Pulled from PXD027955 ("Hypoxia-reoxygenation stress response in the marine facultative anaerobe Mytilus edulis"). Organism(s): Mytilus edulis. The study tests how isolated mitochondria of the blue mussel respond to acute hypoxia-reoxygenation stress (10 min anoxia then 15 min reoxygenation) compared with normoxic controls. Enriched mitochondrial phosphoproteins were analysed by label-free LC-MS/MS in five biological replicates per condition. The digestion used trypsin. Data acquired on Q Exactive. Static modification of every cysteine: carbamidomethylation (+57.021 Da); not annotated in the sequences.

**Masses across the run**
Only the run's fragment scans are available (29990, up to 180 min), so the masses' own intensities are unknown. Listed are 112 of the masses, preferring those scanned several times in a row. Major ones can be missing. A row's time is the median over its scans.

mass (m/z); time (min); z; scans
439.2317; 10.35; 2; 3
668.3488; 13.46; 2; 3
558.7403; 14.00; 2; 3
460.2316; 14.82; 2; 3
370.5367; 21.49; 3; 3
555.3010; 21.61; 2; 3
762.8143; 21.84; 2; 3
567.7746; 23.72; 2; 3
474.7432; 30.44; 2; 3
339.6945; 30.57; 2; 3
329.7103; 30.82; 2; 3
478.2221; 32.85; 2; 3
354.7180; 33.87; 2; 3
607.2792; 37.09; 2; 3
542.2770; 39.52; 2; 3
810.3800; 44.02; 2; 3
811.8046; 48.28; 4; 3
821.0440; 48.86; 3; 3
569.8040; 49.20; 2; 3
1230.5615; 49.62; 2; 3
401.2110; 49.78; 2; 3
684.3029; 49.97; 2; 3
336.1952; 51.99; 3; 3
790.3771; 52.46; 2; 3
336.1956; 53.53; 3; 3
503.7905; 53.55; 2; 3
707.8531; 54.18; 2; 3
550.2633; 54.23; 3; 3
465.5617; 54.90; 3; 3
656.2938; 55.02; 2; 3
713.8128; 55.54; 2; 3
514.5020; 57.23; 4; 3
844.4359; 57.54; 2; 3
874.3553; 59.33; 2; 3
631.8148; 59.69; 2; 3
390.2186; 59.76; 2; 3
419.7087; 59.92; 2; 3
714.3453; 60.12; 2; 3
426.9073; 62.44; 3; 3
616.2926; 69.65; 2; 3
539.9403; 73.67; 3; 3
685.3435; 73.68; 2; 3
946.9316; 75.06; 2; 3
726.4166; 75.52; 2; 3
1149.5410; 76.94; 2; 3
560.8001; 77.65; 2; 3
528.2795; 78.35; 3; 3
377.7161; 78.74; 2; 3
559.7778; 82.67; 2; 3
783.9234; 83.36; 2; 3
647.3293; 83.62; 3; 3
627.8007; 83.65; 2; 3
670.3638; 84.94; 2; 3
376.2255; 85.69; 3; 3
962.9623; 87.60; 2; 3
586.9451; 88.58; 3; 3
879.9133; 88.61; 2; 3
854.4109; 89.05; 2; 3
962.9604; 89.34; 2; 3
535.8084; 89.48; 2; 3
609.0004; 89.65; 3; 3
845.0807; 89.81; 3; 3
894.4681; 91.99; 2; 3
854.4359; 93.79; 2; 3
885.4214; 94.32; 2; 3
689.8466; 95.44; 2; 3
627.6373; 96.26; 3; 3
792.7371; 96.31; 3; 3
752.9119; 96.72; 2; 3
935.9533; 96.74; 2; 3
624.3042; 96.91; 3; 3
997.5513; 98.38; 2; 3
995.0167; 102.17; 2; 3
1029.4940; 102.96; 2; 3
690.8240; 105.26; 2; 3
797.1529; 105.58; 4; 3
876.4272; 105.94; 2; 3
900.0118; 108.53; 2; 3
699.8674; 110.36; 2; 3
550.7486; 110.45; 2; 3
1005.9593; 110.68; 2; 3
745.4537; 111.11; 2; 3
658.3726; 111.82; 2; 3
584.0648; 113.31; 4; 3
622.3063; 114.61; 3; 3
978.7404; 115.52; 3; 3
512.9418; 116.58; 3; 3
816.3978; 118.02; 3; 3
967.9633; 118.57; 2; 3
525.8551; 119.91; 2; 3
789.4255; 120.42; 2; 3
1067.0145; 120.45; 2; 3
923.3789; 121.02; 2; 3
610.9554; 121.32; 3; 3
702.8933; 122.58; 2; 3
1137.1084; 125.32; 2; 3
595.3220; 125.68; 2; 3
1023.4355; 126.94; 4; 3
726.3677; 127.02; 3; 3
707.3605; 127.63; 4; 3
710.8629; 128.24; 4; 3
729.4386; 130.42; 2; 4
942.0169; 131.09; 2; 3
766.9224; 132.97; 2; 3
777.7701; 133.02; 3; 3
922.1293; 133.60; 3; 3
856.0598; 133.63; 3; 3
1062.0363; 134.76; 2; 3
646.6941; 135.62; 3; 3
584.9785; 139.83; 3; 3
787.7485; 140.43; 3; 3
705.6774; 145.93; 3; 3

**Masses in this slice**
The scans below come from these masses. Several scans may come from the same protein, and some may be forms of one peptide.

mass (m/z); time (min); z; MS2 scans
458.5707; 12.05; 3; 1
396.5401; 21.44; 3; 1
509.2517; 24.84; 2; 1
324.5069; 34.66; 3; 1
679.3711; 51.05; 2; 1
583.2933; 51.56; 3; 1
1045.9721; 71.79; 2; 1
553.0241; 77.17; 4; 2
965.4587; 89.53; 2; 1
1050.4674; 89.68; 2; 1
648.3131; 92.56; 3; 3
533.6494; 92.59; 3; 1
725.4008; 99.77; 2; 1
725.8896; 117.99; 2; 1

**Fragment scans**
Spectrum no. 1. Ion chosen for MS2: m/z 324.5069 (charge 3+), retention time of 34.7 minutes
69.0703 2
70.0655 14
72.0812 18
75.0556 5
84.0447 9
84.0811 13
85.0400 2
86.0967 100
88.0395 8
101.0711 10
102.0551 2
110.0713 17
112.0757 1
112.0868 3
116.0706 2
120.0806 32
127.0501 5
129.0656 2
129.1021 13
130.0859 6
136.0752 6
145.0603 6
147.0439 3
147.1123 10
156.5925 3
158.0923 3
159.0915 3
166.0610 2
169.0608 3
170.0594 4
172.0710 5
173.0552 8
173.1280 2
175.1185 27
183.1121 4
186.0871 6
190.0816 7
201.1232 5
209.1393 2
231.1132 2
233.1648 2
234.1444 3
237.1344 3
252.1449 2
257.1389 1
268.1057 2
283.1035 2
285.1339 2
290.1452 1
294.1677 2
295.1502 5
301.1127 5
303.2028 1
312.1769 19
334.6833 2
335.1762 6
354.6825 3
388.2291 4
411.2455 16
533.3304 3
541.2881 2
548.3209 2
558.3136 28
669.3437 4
Ion assignments: 175.12 -> y1 +R, 312.18 -> y2 +H, 156.59 -> y2^2, 411.25 -> y3 +V, 558.31 -> y4 +F, 158.09 -> y1-NH3, 294.17 -> y2-H2O, 295.15 -> y2-NH3, 541.29 -> y4-NH3, 669.34 -> y5-NH3, 335.18 -> y5-NH3^2, 201.12 -> a2, 145.06 -> int(DG-CO), 173.06 -> int(DG), 186.09 -> int(GQ), 209.14 -> int(VH-CO), 237.13 -> int(VH), 301.11 -> int(DGQ), 72.08 -> imm V, 84.04 -> imm Q-NH3, 86.10 -> imm L/I, 88.04 -> imm D, 101.07 -> imm Q, 110.07 -> imm H, 112.09 -> imm R-NH3, 120.08 -> imm F
Sequence: LDGQFVHR - 99%
From: RP-L27 (MEDL_9869, A0A8S3QHF5)

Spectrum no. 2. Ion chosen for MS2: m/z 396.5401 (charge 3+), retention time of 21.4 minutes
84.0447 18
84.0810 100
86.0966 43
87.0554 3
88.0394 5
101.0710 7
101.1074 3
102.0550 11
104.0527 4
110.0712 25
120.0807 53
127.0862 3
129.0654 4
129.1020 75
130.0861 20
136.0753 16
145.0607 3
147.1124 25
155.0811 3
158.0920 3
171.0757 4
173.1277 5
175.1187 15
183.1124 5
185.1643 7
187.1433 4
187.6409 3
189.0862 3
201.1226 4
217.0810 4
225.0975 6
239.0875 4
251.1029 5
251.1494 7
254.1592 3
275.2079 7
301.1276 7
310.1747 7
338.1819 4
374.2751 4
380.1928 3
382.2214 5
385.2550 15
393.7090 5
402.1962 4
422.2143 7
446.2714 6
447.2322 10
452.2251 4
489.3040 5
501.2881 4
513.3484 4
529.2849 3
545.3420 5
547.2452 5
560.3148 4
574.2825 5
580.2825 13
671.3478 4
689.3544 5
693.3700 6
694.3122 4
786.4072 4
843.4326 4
Ion assignments: 147.11 -> y1 +K, 310.17 -> y2 +Y, 447.23 -> y3 +H, 560.31 -> y4 +L, 689.35 -> y5 +E, 786.41 -> y6 +P, 393.71 -> y6^2, 843.43 -> y7 +G, 422.21 -> y7^2, 402.20 -> b4, 129.10 -> y1-H2O, 130.09 -> y1-NH3, 671.35 -> y5-H2O, 101.11 -> a1, 380.19 -> int(ELH), 84.04 -> imm E-H2O, 84.08 -> imm K-NH3, 86.10 -> imm L/I, 88.04 -> imm D, 102.06 -> imm E, 110.07 -> imm H, 136.08 -> imm Y
Sequence: KTDGPELHYK - 99%
From: AMP deaminase 2 (MEDL_34808, A0A8S3SWV5)

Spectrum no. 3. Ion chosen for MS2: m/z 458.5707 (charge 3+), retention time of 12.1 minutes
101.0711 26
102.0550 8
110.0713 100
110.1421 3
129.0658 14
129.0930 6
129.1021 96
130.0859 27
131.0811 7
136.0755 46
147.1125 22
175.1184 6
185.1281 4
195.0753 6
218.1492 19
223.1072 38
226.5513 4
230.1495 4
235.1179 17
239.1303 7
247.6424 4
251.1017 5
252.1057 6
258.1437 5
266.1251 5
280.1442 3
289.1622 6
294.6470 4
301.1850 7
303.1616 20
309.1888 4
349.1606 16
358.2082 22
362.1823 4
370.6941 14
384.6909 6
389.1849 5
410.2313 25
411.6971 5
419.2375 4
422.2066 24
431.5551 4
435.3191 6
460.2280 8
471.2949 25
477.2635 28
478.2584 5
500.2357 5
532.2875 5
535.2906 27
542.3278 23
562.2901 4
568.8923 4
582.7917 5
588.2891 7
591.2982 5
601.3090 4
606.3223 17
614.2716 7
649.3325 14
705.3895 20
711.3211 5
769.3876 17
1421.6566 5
Ion assignments: 147.11 -> y1 +K, 218.15 -> y2 +A, 422.21 -> y4 +GM[+15.9949], 535.29 -> y5 +L, 606.32 -> y6 +A, 769.39 -> y7 +Y, 477.26 -> b4, 239.13 -> b4^2, 303.16 -> b5^2 +Q, 384.69 -> b6^2 +Y, 129.10 -> y1-H2O, 130.09 -> y1-NH3, 301.19 -> y3-CH4SO, 358.21 -> y4-CH4SO, 471.29 -> y5-CH4SO, 542.33 -> y6-CH4SO, 705.39 -> y7-CH4SO, 460.23 -> b4-NH3, 588.29 -> b5-NH3, 294.65 -> b5-NH3^2, 411.70 -> b7-NH3^2, 185.13 -> int(AL), 266.13 -> int(HQ), 349.16 -> int(PNH), 389.18 -> int(ALGM[+15.9949]), 711.32 -> int(PNHQYA), 101.07 -> imm Q, 110.07 -> imm H, 136.08 -> imm Y
Sequence: KPNHQYALGM[+15.9949]AK - 99%
From: SH2 domain-containing protein (MEDL_4658, A0A8S3PZY1)

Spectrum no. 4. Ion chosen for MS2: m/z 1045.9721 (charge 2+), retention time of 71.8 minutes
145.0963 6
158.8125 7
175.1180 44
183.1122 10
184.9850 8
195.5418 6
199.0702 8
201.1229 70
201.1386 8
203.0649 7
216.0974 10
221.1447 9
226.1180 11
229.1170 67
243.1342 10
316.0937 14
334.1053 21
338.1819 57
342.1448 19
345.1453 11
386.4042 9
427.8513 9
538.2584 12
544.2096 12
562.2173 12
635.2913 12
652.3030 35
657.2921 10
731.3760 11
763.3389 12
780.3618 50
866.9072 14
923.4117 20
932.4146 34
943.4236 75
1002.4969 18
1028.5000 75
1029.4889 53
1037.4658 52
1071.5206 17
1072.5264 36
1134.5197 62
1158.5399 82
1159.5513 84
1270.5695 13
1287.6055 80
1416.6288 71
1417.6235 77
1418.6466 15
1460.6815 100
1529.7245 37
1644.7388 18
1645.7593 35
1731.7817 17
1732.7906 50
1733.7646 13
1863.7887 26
Ion assignments: 175.12 -> y1 +R, 338.18 -> y2 +Y, 538.26 -> y4 +AE, 652.30 -> y5 +N, 780.36 -> y6 +Q, 943.42 -> y7 +Y, 1071.52 -> y8 +K, 1158.54 -> y9 +S, 1287.61 -> y10 +E, 1416.63 -> y11 +E, 1529.72 -> y12 +L, 1644.74 -> y13 +D, 1731.78 -> y14 +S, 229.12 -> b2 +EV, 562.22 -> b5 +MSD, 763.34 -> y6-NH3, 1270.57 -> y10-NH3, 635.29 -> y10-H2O^2, 923.41 -> y15-NH3^2, 342.14 -> b3-H2O, 544.21 -> b5-H2O, 657.29 -> b6-H2O, 201.12 -> a2, 1037.47 -> p-NH3^2, 203.06 -> int(SD), 243.13 -> int(LE), 316.09 -> int(MSD-H2O), 334.11 -> int(MSD), 1159.55 -> y9 isotope, 1417.62 -> y11 isotope
Sequence: EVMSDLEESKYQNAEYR - 99%
From: AMP deaminase 2 (MEDL_34808, A0A8S3SWV5)

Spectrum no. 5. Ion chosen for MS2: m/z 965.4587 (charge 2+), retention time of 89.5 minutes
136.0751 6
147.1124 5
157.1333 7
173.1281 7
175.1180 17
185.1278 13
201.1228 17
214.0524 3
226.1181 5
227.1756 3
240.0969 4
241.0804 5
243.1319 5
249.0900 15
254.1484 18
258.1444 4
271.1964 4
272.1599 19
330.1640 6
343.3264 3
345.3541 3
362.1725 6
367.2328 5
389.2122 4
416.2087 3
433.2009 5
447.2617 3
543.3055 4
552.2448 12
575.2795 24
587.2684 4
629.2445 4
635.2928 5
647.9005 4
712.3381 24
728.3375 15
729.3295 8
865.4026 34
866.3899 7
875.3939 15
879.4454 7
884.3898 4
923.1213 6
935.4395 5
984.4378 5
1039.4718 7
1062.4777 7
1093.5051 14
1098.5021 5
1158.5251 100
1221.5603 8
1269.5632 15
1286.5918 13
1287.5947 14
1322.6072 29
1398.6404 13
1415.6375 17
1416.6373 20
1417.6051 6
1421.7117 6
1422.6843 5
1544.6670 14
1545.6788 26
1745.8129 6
Ion assignments: 175.12 -> y1 +R, 389.21 -> y3 +VD, 575.28 -> y5 +GE, 712.34 -> y6 +H, 875.39 -> y7 +Y, 1158.53 -> y9 +PW, 1286.59 -> y10 +Q, 1415.64 -> y11 +E, 1544.67 -> y12 +E, 185.13 -> b2 +AL, 272.16 -> b3 +S, 1269.56 -> y10-NH3, 635.29 -> y10-NH3^2, 254.15 -> b3-H2O, 367.23 -> b4-H2O, 157.13 -> a2, 173.13 -> int(LS-CO), 201.12 -> int(LS), 226.12 -> int(QP), 243.13 -> int(LE), 330.16 -> int(SLE), 136.08 -> imm Y, 1287.59 -> y10 isotope, 1416.64 -> y11 isotope, 1545.68 -> y12 isotope
Sequence: ALSLEEQPWYHGEVDR isolated at M+1 - 99%
From: SH2 domain-containing protein (MEDL_4658, A0A8S3PZY1)

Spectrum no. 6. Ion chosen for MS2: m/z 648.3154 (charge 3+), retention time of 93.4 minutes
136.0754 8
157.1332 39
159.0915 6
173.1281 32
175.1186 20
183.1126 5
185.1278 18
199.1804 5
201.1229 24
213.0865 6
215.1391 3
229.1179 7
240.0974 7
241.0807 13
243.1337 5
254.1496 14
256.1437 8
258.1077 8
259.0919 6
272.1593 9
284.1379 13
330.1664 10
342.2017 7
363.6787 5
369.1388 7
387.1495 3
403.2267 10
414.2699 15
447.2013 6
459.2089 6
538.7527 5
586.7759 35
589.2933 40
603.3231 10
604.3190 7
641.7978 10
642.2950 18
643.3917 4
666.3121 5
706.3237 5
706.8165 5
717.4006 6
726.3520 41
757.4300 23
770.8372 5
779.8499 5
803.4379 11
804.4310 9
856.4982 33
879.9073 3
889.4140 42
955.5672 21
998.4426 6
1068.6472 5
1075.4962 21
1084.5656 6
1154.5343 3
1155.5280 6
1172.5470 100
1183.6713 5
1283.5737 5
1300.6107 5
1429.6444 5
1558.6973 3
Ion assignments: none made
Sequence: unidentified

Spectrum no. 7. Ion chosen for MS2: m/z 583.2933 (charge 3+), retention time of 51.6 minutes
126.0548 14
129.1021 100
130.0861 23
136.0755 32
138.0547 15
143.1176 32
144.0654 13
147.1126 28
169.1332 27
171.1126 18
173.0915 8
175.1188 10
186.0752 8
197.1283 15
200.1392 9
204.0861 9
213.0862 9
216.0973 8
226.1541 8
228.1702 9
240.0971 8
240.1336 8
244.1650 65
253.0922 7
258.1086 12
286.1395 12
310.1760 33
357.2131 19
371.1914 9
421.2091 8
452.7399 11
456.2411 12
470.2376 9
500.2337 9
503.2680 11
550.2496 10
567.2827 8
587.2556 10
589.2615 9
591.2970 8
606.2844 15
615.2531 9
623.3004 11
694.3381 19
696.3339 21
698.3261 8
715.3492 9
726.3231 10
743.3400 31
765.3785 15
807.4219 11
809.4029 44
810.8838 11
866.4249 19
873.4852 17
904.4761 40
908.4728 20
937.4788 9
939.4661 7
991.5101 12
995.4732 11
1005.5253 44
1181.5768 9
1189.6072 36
Ion assignments: 147.11 -> y1 +K, 310.18 -> y2 +Y, 567.28 -> y4 +QE, 809.40 -> y6 +LE, 908.47 -> y7 +V, 1005.53 -> y8 +P, 503.27 -> y8^2, 606.28 -> b5, 743.34 -> b6 +H, 939.47 -> b8 +PV, 470.24 -> b8^2, 591.30 -> b10^2 +LE, 129.10 -> y1-H2O, 130.09 -> y1-NH3, 421.21 -> y3-H2O, 550.25 -> y4-NH3, 589.26 -> b5-NH3, 726.32 -> b6-NH3, 715.35 -> a6, 371.19 -> int(LEQ), 500.23 -> int(LEQE), 136.08 -> imm Y
Sequence: KNTFDHPVLEQEYK - 99%
From: Homeobox domain-containing protein (MEDL_15929, A0A8S3QWY8)

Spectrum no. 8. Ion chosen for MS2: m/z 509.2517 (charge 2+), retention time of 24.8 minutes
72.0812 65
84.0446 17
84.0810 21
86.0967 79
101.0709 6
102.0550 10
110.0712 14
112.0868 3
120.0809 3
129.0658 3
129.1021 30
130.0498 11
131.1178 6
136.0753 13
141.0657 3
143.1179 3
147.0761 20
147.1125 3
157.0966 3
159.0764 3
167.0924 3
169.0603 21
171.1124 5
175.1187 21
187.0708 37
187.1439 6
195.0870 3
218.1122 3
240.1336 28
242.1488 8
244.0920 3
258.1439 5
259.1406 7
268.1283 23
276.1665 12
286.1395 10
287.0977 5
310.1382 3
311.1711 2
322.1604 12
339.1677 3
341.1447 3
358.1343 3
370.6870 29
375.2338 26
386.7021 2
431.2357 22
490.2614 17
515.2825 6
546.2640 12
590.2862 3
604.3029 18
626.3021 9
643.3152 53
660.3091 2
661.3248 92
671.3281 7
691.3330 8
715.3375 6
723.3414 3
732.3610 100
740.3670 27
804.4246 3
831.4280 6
Ion assignments: 175.12 -> y1 +R, 276.17 -> y2 +T, 375.23 -> y3 +V, 490.26 -> y4 +D, 604.30 -> y5 +N, 661.32 -> y6 +G, 732.36 -> y7 +A, 831.43 -> y8 +V, 187.07 -> b2 +EG, 286.14 -> b3 +V, 259.14 -> y2-NH3, 643.32 -> y6-H2O, 322.16 -> y6-H2O^2, 715.34 -> y7-NH3, 169.06 -> b2-H2O, 268.13 -> b3-H2O, 339.17 -> b4-H2O, 102.06 -> a1, 159.08 -> a2, 258.14 -> a3, 101.07 -> int(AG-CO), 129.07 -> int(AG), 129.10 -> int(GV-CO), 143.12 -> int(VA-CO), 157.10 -> int(GV), 171.11 -> int(VA), 287.10 -> int(GND), 358.13 -> int(AGND), 72.08 -> imm V, 84.04 -> imm E-H2O, 112.09 -> imm R-NH3
Sequence: EGVAGNDVTR - 99%
From: AMP deaminase 2 (MEDL_34808, A0A8S3SWV5)

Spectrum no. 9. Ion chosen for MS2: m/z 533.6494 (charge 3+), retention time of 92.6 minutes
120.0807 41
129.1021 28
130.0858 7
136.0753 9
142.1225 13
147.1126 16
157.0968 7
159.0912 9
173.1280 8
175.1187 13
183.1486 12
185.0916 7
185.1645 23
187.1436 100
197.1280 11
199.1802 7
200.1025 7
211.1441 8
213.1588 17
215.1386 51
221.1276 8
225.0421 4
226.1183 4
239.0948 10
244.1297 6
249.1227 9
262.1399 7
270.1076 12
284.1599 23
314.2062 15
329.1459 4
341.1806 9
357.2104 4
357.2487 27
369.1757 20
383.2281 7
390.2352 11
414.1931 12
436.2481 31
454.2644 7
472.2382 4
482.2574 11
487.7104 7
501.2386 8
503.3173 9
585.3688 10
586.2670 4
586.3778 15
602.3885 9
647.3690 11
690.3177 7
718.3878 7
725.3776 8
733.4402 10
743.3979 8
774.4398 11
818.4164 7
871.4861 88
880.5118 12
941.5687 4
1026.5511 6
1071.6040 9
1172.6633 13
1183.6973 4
Ion assignments: 147.11 -> y1 +K, 262.14 -> y2 +D, 390.24 -> y3 +K, 503.32 -> y4 +I, 602.39 -> y5 +V, 774.44 -> y7 +GD, 871.49 -> y8 +P, 436.25 -> y8^2, 1071.60 -> y10 +SL, 1172.66 -> y11 +T, 215.14 -> b2 +TL, 314.21 -> b3 +V, 129.10 -> y1-H2O, 130.09 -> y1-NH3, 244.13 -> y2-H2O, 585.37 -> y5-NH3, 197.13 -> b2-H2O, 187.14 -> a2, 183.15 -> int(LP-CO), 185.16 -> int(LV-CO), 211.14 -> int(LP), 213.16 -> int(LV), 270.11 -> int(PGD), 357.21 -> int(IKD), 369.18 -> int(PGDV), 482.26 -> int(PGDVI)
Sequence: TLVITSLPGDVIKDK - 99%
From: DNAJA1 (MEDL_2740, A0A8S3PUD7)

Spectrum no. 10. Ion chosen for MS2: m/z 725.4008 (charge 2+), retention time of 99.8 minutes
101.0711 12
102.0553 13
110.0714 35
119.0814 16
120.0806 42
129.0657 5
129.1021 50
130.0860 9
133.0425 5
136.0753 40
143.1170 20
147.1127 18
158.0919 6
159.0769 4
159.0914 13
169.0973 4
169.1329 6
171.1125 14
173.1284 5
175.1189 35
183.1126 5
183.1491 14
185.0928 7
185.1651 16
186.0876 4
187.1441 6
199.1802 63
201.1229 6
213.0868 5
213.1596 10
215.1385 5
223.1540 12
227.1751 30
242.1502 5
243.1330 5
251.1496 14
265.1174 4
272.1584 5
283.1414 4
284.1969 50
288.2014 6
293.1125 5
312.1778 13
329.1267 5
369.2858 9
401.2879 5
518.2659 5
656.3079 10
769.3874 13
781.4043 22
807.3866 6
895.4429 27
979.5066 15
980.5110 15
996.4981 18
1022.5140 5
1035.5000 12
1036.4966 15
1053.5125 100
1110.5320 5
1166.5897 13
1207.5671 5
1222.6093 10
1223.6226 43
Ion assignments: 175.12 -> y1 +R, 288.20 -> y2 +I, 401.29 -> y3 +L, 781.40 -> y6 +GCY, 895.44 -> y7 +N, 996.50 -> y8 +T, 1053.51 -> y9 +G, 1166.59 -> y10 +I, 1223.62 -> y11 +G, 227.18 -> b2 +LL, 284.20 -> b3 +G, 158.09 -> y1-NH3, 1035.50 -> y9-H2O, 1036.50 -> y9-NH3, 199.18 -> a2, 143.12 -> int(LG-CO), 159.08 -> int(GT), 171.11 -> int(LG), 272.16 -> int(IGT), 133.04 -> imm C(cam), 136.08 -> imm Y
Sequence: LLGIGTNGCYLIR - 99%
From: SH2 domain-containing protein (MEDL_4658, A0A8S3PZY1)

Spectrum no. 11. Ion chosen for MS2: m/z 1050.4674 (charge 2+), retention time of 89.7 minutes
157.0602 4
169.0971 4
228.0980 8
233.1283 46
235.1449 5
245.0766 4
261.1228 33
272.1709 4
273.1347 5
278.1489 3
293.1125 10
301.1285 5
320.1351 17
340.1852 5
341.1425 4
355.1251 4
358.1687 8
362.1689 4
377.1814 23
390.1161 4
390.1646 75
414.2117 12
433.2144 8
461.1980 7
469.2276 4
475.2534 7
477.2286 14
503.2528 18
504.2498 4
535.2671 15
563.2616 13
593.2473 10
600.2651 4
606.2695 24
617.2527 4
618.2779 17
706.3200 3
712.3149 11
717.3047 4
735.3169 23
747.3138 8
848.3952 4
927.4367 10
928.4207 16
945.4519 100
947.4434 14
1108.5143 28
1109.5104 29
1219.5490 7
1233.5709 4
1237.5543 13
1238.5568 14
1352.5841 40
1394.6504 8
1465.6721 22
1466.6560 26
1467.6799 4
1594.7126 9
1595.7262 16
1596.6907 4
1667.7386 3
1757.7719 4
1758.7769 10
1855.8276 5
Ion assignments: 477.23 -> y4, 606.27 -> y5 +E, 735.32 -> y6 +E, 848.40 -> y7 +I, 945.45 -> y8 +P, 1108.51 -> y9 +Y, 1237.55 -> y10 +E, 1352.58 -> y11 +D, 1465.67 -> y12 +I, 1594.71 -> y13 +E, 1757.77 -> y14 +Y, 717.30 -> y6-H2O, 927.44 -> y8-H2O, 928.42 -> y8-NH3, 1219.55 -> y10-H2O, 157.06 -> b2-H2O, 228.10 -> b3-H2O, 617.25 -> b6-H2O, 340.19 -> int(PIE), 390.16 -> int(PYE), 469.23 -> int(PIEE), 503.25 -> int(PYEI), 618.28 -> int(PYEID), 712.31 -> int(PIEENE), 747.31 -> int(PYEIDE), 1109.51 -> y9 isotope, 1238.56 -> y10 isotope, 1595.73 -> y13 isotope
Sequence: SSAPYEIDEYPIEENESK - 99%
From: AMP deaminase 2 (MEDL_34808, A0A8S3SWV5)

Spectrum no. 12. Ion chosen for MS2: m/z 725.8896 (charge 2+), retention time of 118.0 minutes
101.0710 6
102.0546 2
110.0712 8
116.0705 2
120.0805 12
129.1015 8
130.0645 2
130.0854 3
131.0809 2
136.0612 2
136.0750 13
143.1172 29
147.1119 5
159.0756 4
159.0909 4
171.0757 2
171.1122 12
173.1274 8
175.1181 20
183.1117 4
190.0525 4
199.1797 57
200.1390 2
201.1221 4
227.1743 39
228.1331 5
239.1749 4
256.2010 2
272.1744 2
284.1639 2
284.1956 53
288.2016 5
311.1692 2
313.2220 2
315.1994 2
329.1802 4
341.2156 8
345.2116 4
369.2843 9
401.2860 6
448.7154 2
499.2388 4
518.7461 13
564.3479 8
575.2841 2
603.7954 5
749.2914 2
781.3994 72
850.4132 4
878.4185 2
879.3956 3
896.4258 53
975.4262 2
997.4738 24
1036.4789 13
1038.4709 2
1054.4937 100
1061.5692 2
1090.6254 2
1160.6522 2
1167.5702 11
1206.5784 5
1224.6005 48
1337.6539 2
Compared with scan 10, the neutral mass is about 0.98 Da heavier. Recurring here: that scan's b2, b3, y1, y2, y3 and y6. Shifted by that mass: scan 10's y7 to 896.43, y8 to 997.47, y9 to 1054.49, y10 to 1167.57, y11 to 1224.60.
Ion assignments: 175.12 -> y1 +R, 288.20 -> y2 +I, 401.29 -> y3 +L, 564.35 -> y4 +Y, 781.40 -> y6 +GC, 896.43 -> y7 +N[+0.9840], 448.72 -> y7^2, 997.47 -> y8 +T, 499.24 -> y8^2, 1054.49 -> y9 +G, 1167.57 -> y10 +I, 1224.60 -> y11 +G, 227.17 -> b2 +LL, 284.20 -> b3 +G, 879.40 -> y7-NH3, 1036.48 -> y9-H2O, 518.75 -> y9-H2O^2, 575.28 -> y10-H2O^2, 1206.58 -> y11-H2O, 603.80 -> y11-H2O^2, 199.18 -> a2, 256.20 -> a3, 131.08 -> int(GT-CO), 143.12 -> int(LG-CO), 159.08 -> int(GT), 171.11 -> int(LG), 228.13 -> int(GIG), 329.18 -> int(GIGT), 341.22 -> int(LGIG), 136.08 -> imm Y
Sequence: LLGIGTN[+0.9840]GCYLIR - 99%
From: SH2 domain-containing protein (MEDL_4658, A0A8S3PZY1)

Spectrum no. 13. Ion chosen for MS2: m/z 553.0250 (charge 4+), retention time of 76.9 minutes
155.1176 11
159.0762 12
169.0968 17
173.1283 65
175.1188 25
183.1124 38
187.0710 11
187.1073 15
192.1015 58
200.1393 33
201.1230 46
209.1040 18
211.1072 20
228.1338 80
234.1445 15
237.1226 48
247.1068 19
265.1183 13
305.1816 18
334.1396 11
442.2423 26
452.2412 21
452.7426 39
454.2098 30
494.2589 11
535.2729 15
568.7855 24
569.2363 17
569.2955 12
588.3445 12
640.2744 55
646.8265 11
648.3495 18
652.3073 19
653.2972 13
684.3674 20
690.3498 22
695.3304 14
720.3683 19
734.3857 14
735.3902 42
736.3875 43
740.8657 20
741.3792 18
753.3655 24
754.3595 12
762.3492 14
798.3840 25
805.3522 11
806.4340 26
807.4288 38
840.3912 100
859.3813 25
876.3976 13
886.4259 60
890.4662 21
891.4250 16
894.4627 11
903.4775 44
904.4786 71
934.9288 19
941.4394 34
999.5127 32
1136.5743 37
Ion assignments: 234.14 -> y2 +SK, 305.18 -> y3 +A, 442.24 -> y4 +H, 684.37 -> y6 +LE, 886.43 -> y8 +SD, 999.51 -> y9 +I, 1136.57 -> y10 +H, 568.79 -> y10^2, 646.83 -> y12^2 +GV, 690.35 -> y13^2 +S, 740.87 -> y14^2 +T, 494.26 -> y14^3, 798.38 -> y15^2 +D, 891.43 -> y17^2 +GE, 934.93 -> y18^2 +S, 228.13 -> b2 +IN, 211.11 -> b2-NH3, 754.36 -> b15-H2O^2, 200.14 -> a2
Sequence: INISGEDTSGVHISDLEHASK - 99%
From: AMP deaminase 2 (MEDL_34808, A0A8S3SWV5)

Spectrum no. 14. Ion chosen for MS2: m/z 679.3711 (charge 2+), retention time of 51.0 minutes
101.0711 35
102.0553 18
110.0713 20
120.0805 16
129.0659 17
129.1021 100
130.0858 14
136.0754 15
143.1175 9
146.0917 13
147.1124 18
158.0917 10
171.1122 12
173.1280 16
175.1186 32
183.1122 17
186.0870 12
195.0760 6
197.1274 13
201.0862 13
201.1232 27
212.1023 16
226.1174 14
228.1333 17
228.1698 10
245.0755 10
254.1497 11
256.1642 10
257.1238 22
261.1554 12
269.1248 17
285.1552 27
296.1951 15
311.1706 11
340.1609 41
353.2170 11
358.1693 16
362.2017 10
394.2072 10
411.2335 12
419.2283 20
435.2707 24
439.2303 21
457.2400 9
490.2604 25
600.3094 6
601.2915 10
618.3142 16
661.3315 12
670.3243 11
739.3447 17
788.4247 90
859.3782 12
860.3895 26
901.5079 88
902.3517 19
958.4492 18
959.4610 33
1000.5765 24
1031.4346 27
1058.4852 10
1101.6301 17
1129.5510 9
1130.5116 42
Ion assignments: 147.11 -> y1 +K, 261.16 -> y2 +N, 362.20 -> y3 +T, 419.23 -> y4 +G, 490.26 -> y5 +A, 618.31 -> y6 +Q, 788.42 -> y8 +GL, 901.51 -> y9 +I, 1000.58 -> y10 +V, 1101.63 -> y11 +T, 129.07 -> b2 +AG, 257.12 -> b3 +Q, 358.17 -> b4 +T, 457.24 -> b5 +V, 129.10 -> y1-H2O, 130.09 -> y1-NH3, 600.31 -> y6-H2O, 601.29 -> y6-NH3, 340.16 -> b4-H2O, 439.23 -> b5-H2O, 101.07 -> a2
Sequence: AGQTVIGLQAGTNK - 90%
From: Calponin (MEDL_6215, A0A8S3Q8M1)

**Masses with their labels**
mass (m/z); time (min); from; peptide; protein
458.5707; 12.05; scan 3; KPNHQYALGM[+15.9949]AK; SH2 domain-containing protein (A0A8S3PZY1)
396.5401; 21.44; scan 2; KTDGPELHYK; AMP deaminase 2 (A0A8S3SWV5)
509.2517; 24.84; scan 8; EGVAGNDVTR; AMP deaminase 2 (A0A8S3SWV5)
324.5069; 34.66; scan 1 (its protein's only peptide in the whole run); LDGQFVHR; RP-L27 (A0A8S3QHF5) (rests on one peptide)
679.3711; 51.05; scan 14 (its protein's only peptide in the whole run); AGQTVIGLQAGTNK; Calponin (A0A8S3Q8M1) (rests on one peptide)
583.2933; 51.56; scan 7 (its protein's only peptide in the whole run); KNTFDHPVLEQEYK; Homeobox domain-containing protein (A0A8S3QWY8) (rests on one peptide)
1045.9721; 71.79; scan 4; EVMSDLEESKYQNAEYR; AMP deaminase 2 (A0A8S3SWV5)
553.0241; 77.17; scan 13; INISGEDTSGVHISDLEHASK; AMP deaminase 2 (A0A8S3SWV5)
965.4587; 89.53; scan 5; ALSLEEQPWYHGEVDR isolated at M+1; SH2 domain-containing protein (A0A8S3PZY1)
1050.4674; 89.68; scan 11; SSAPYEIDEYPIEENESK; AMP deaminase 2 (A0A8S3SWV5)
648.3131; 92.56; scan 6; unknown; -
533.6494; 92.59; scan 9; TLVITSLPGDVIKDK; DNAJA1 (A0A8S3PUD7)
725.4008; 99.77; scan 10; LLGIGTNGCYLIR; SH2 domain-containing protein (A0A8S3PZY1)
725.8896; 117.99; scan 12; LLGIGTN[+0.9840]GCYLIR; SH2 domain-containing protein (A0A8S3PZY1)

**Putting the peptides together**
- Scans 2, 4, 8, 11 and 13: 5 peptides of AMP deaminase 2 (MEDL_34808, A0A8S3SWV5). These scans cover residues 54-81, 193-213, 496-512 and 795-804 of its 846 residues.
- Scans 3, 5, 10 and 12: 3 peptides of SH2 domain-containing protein (MEDL_4658, A0A8S3PZY1). These scans cover residues 192-207, 214-226 and 255-266 of its 302 residues.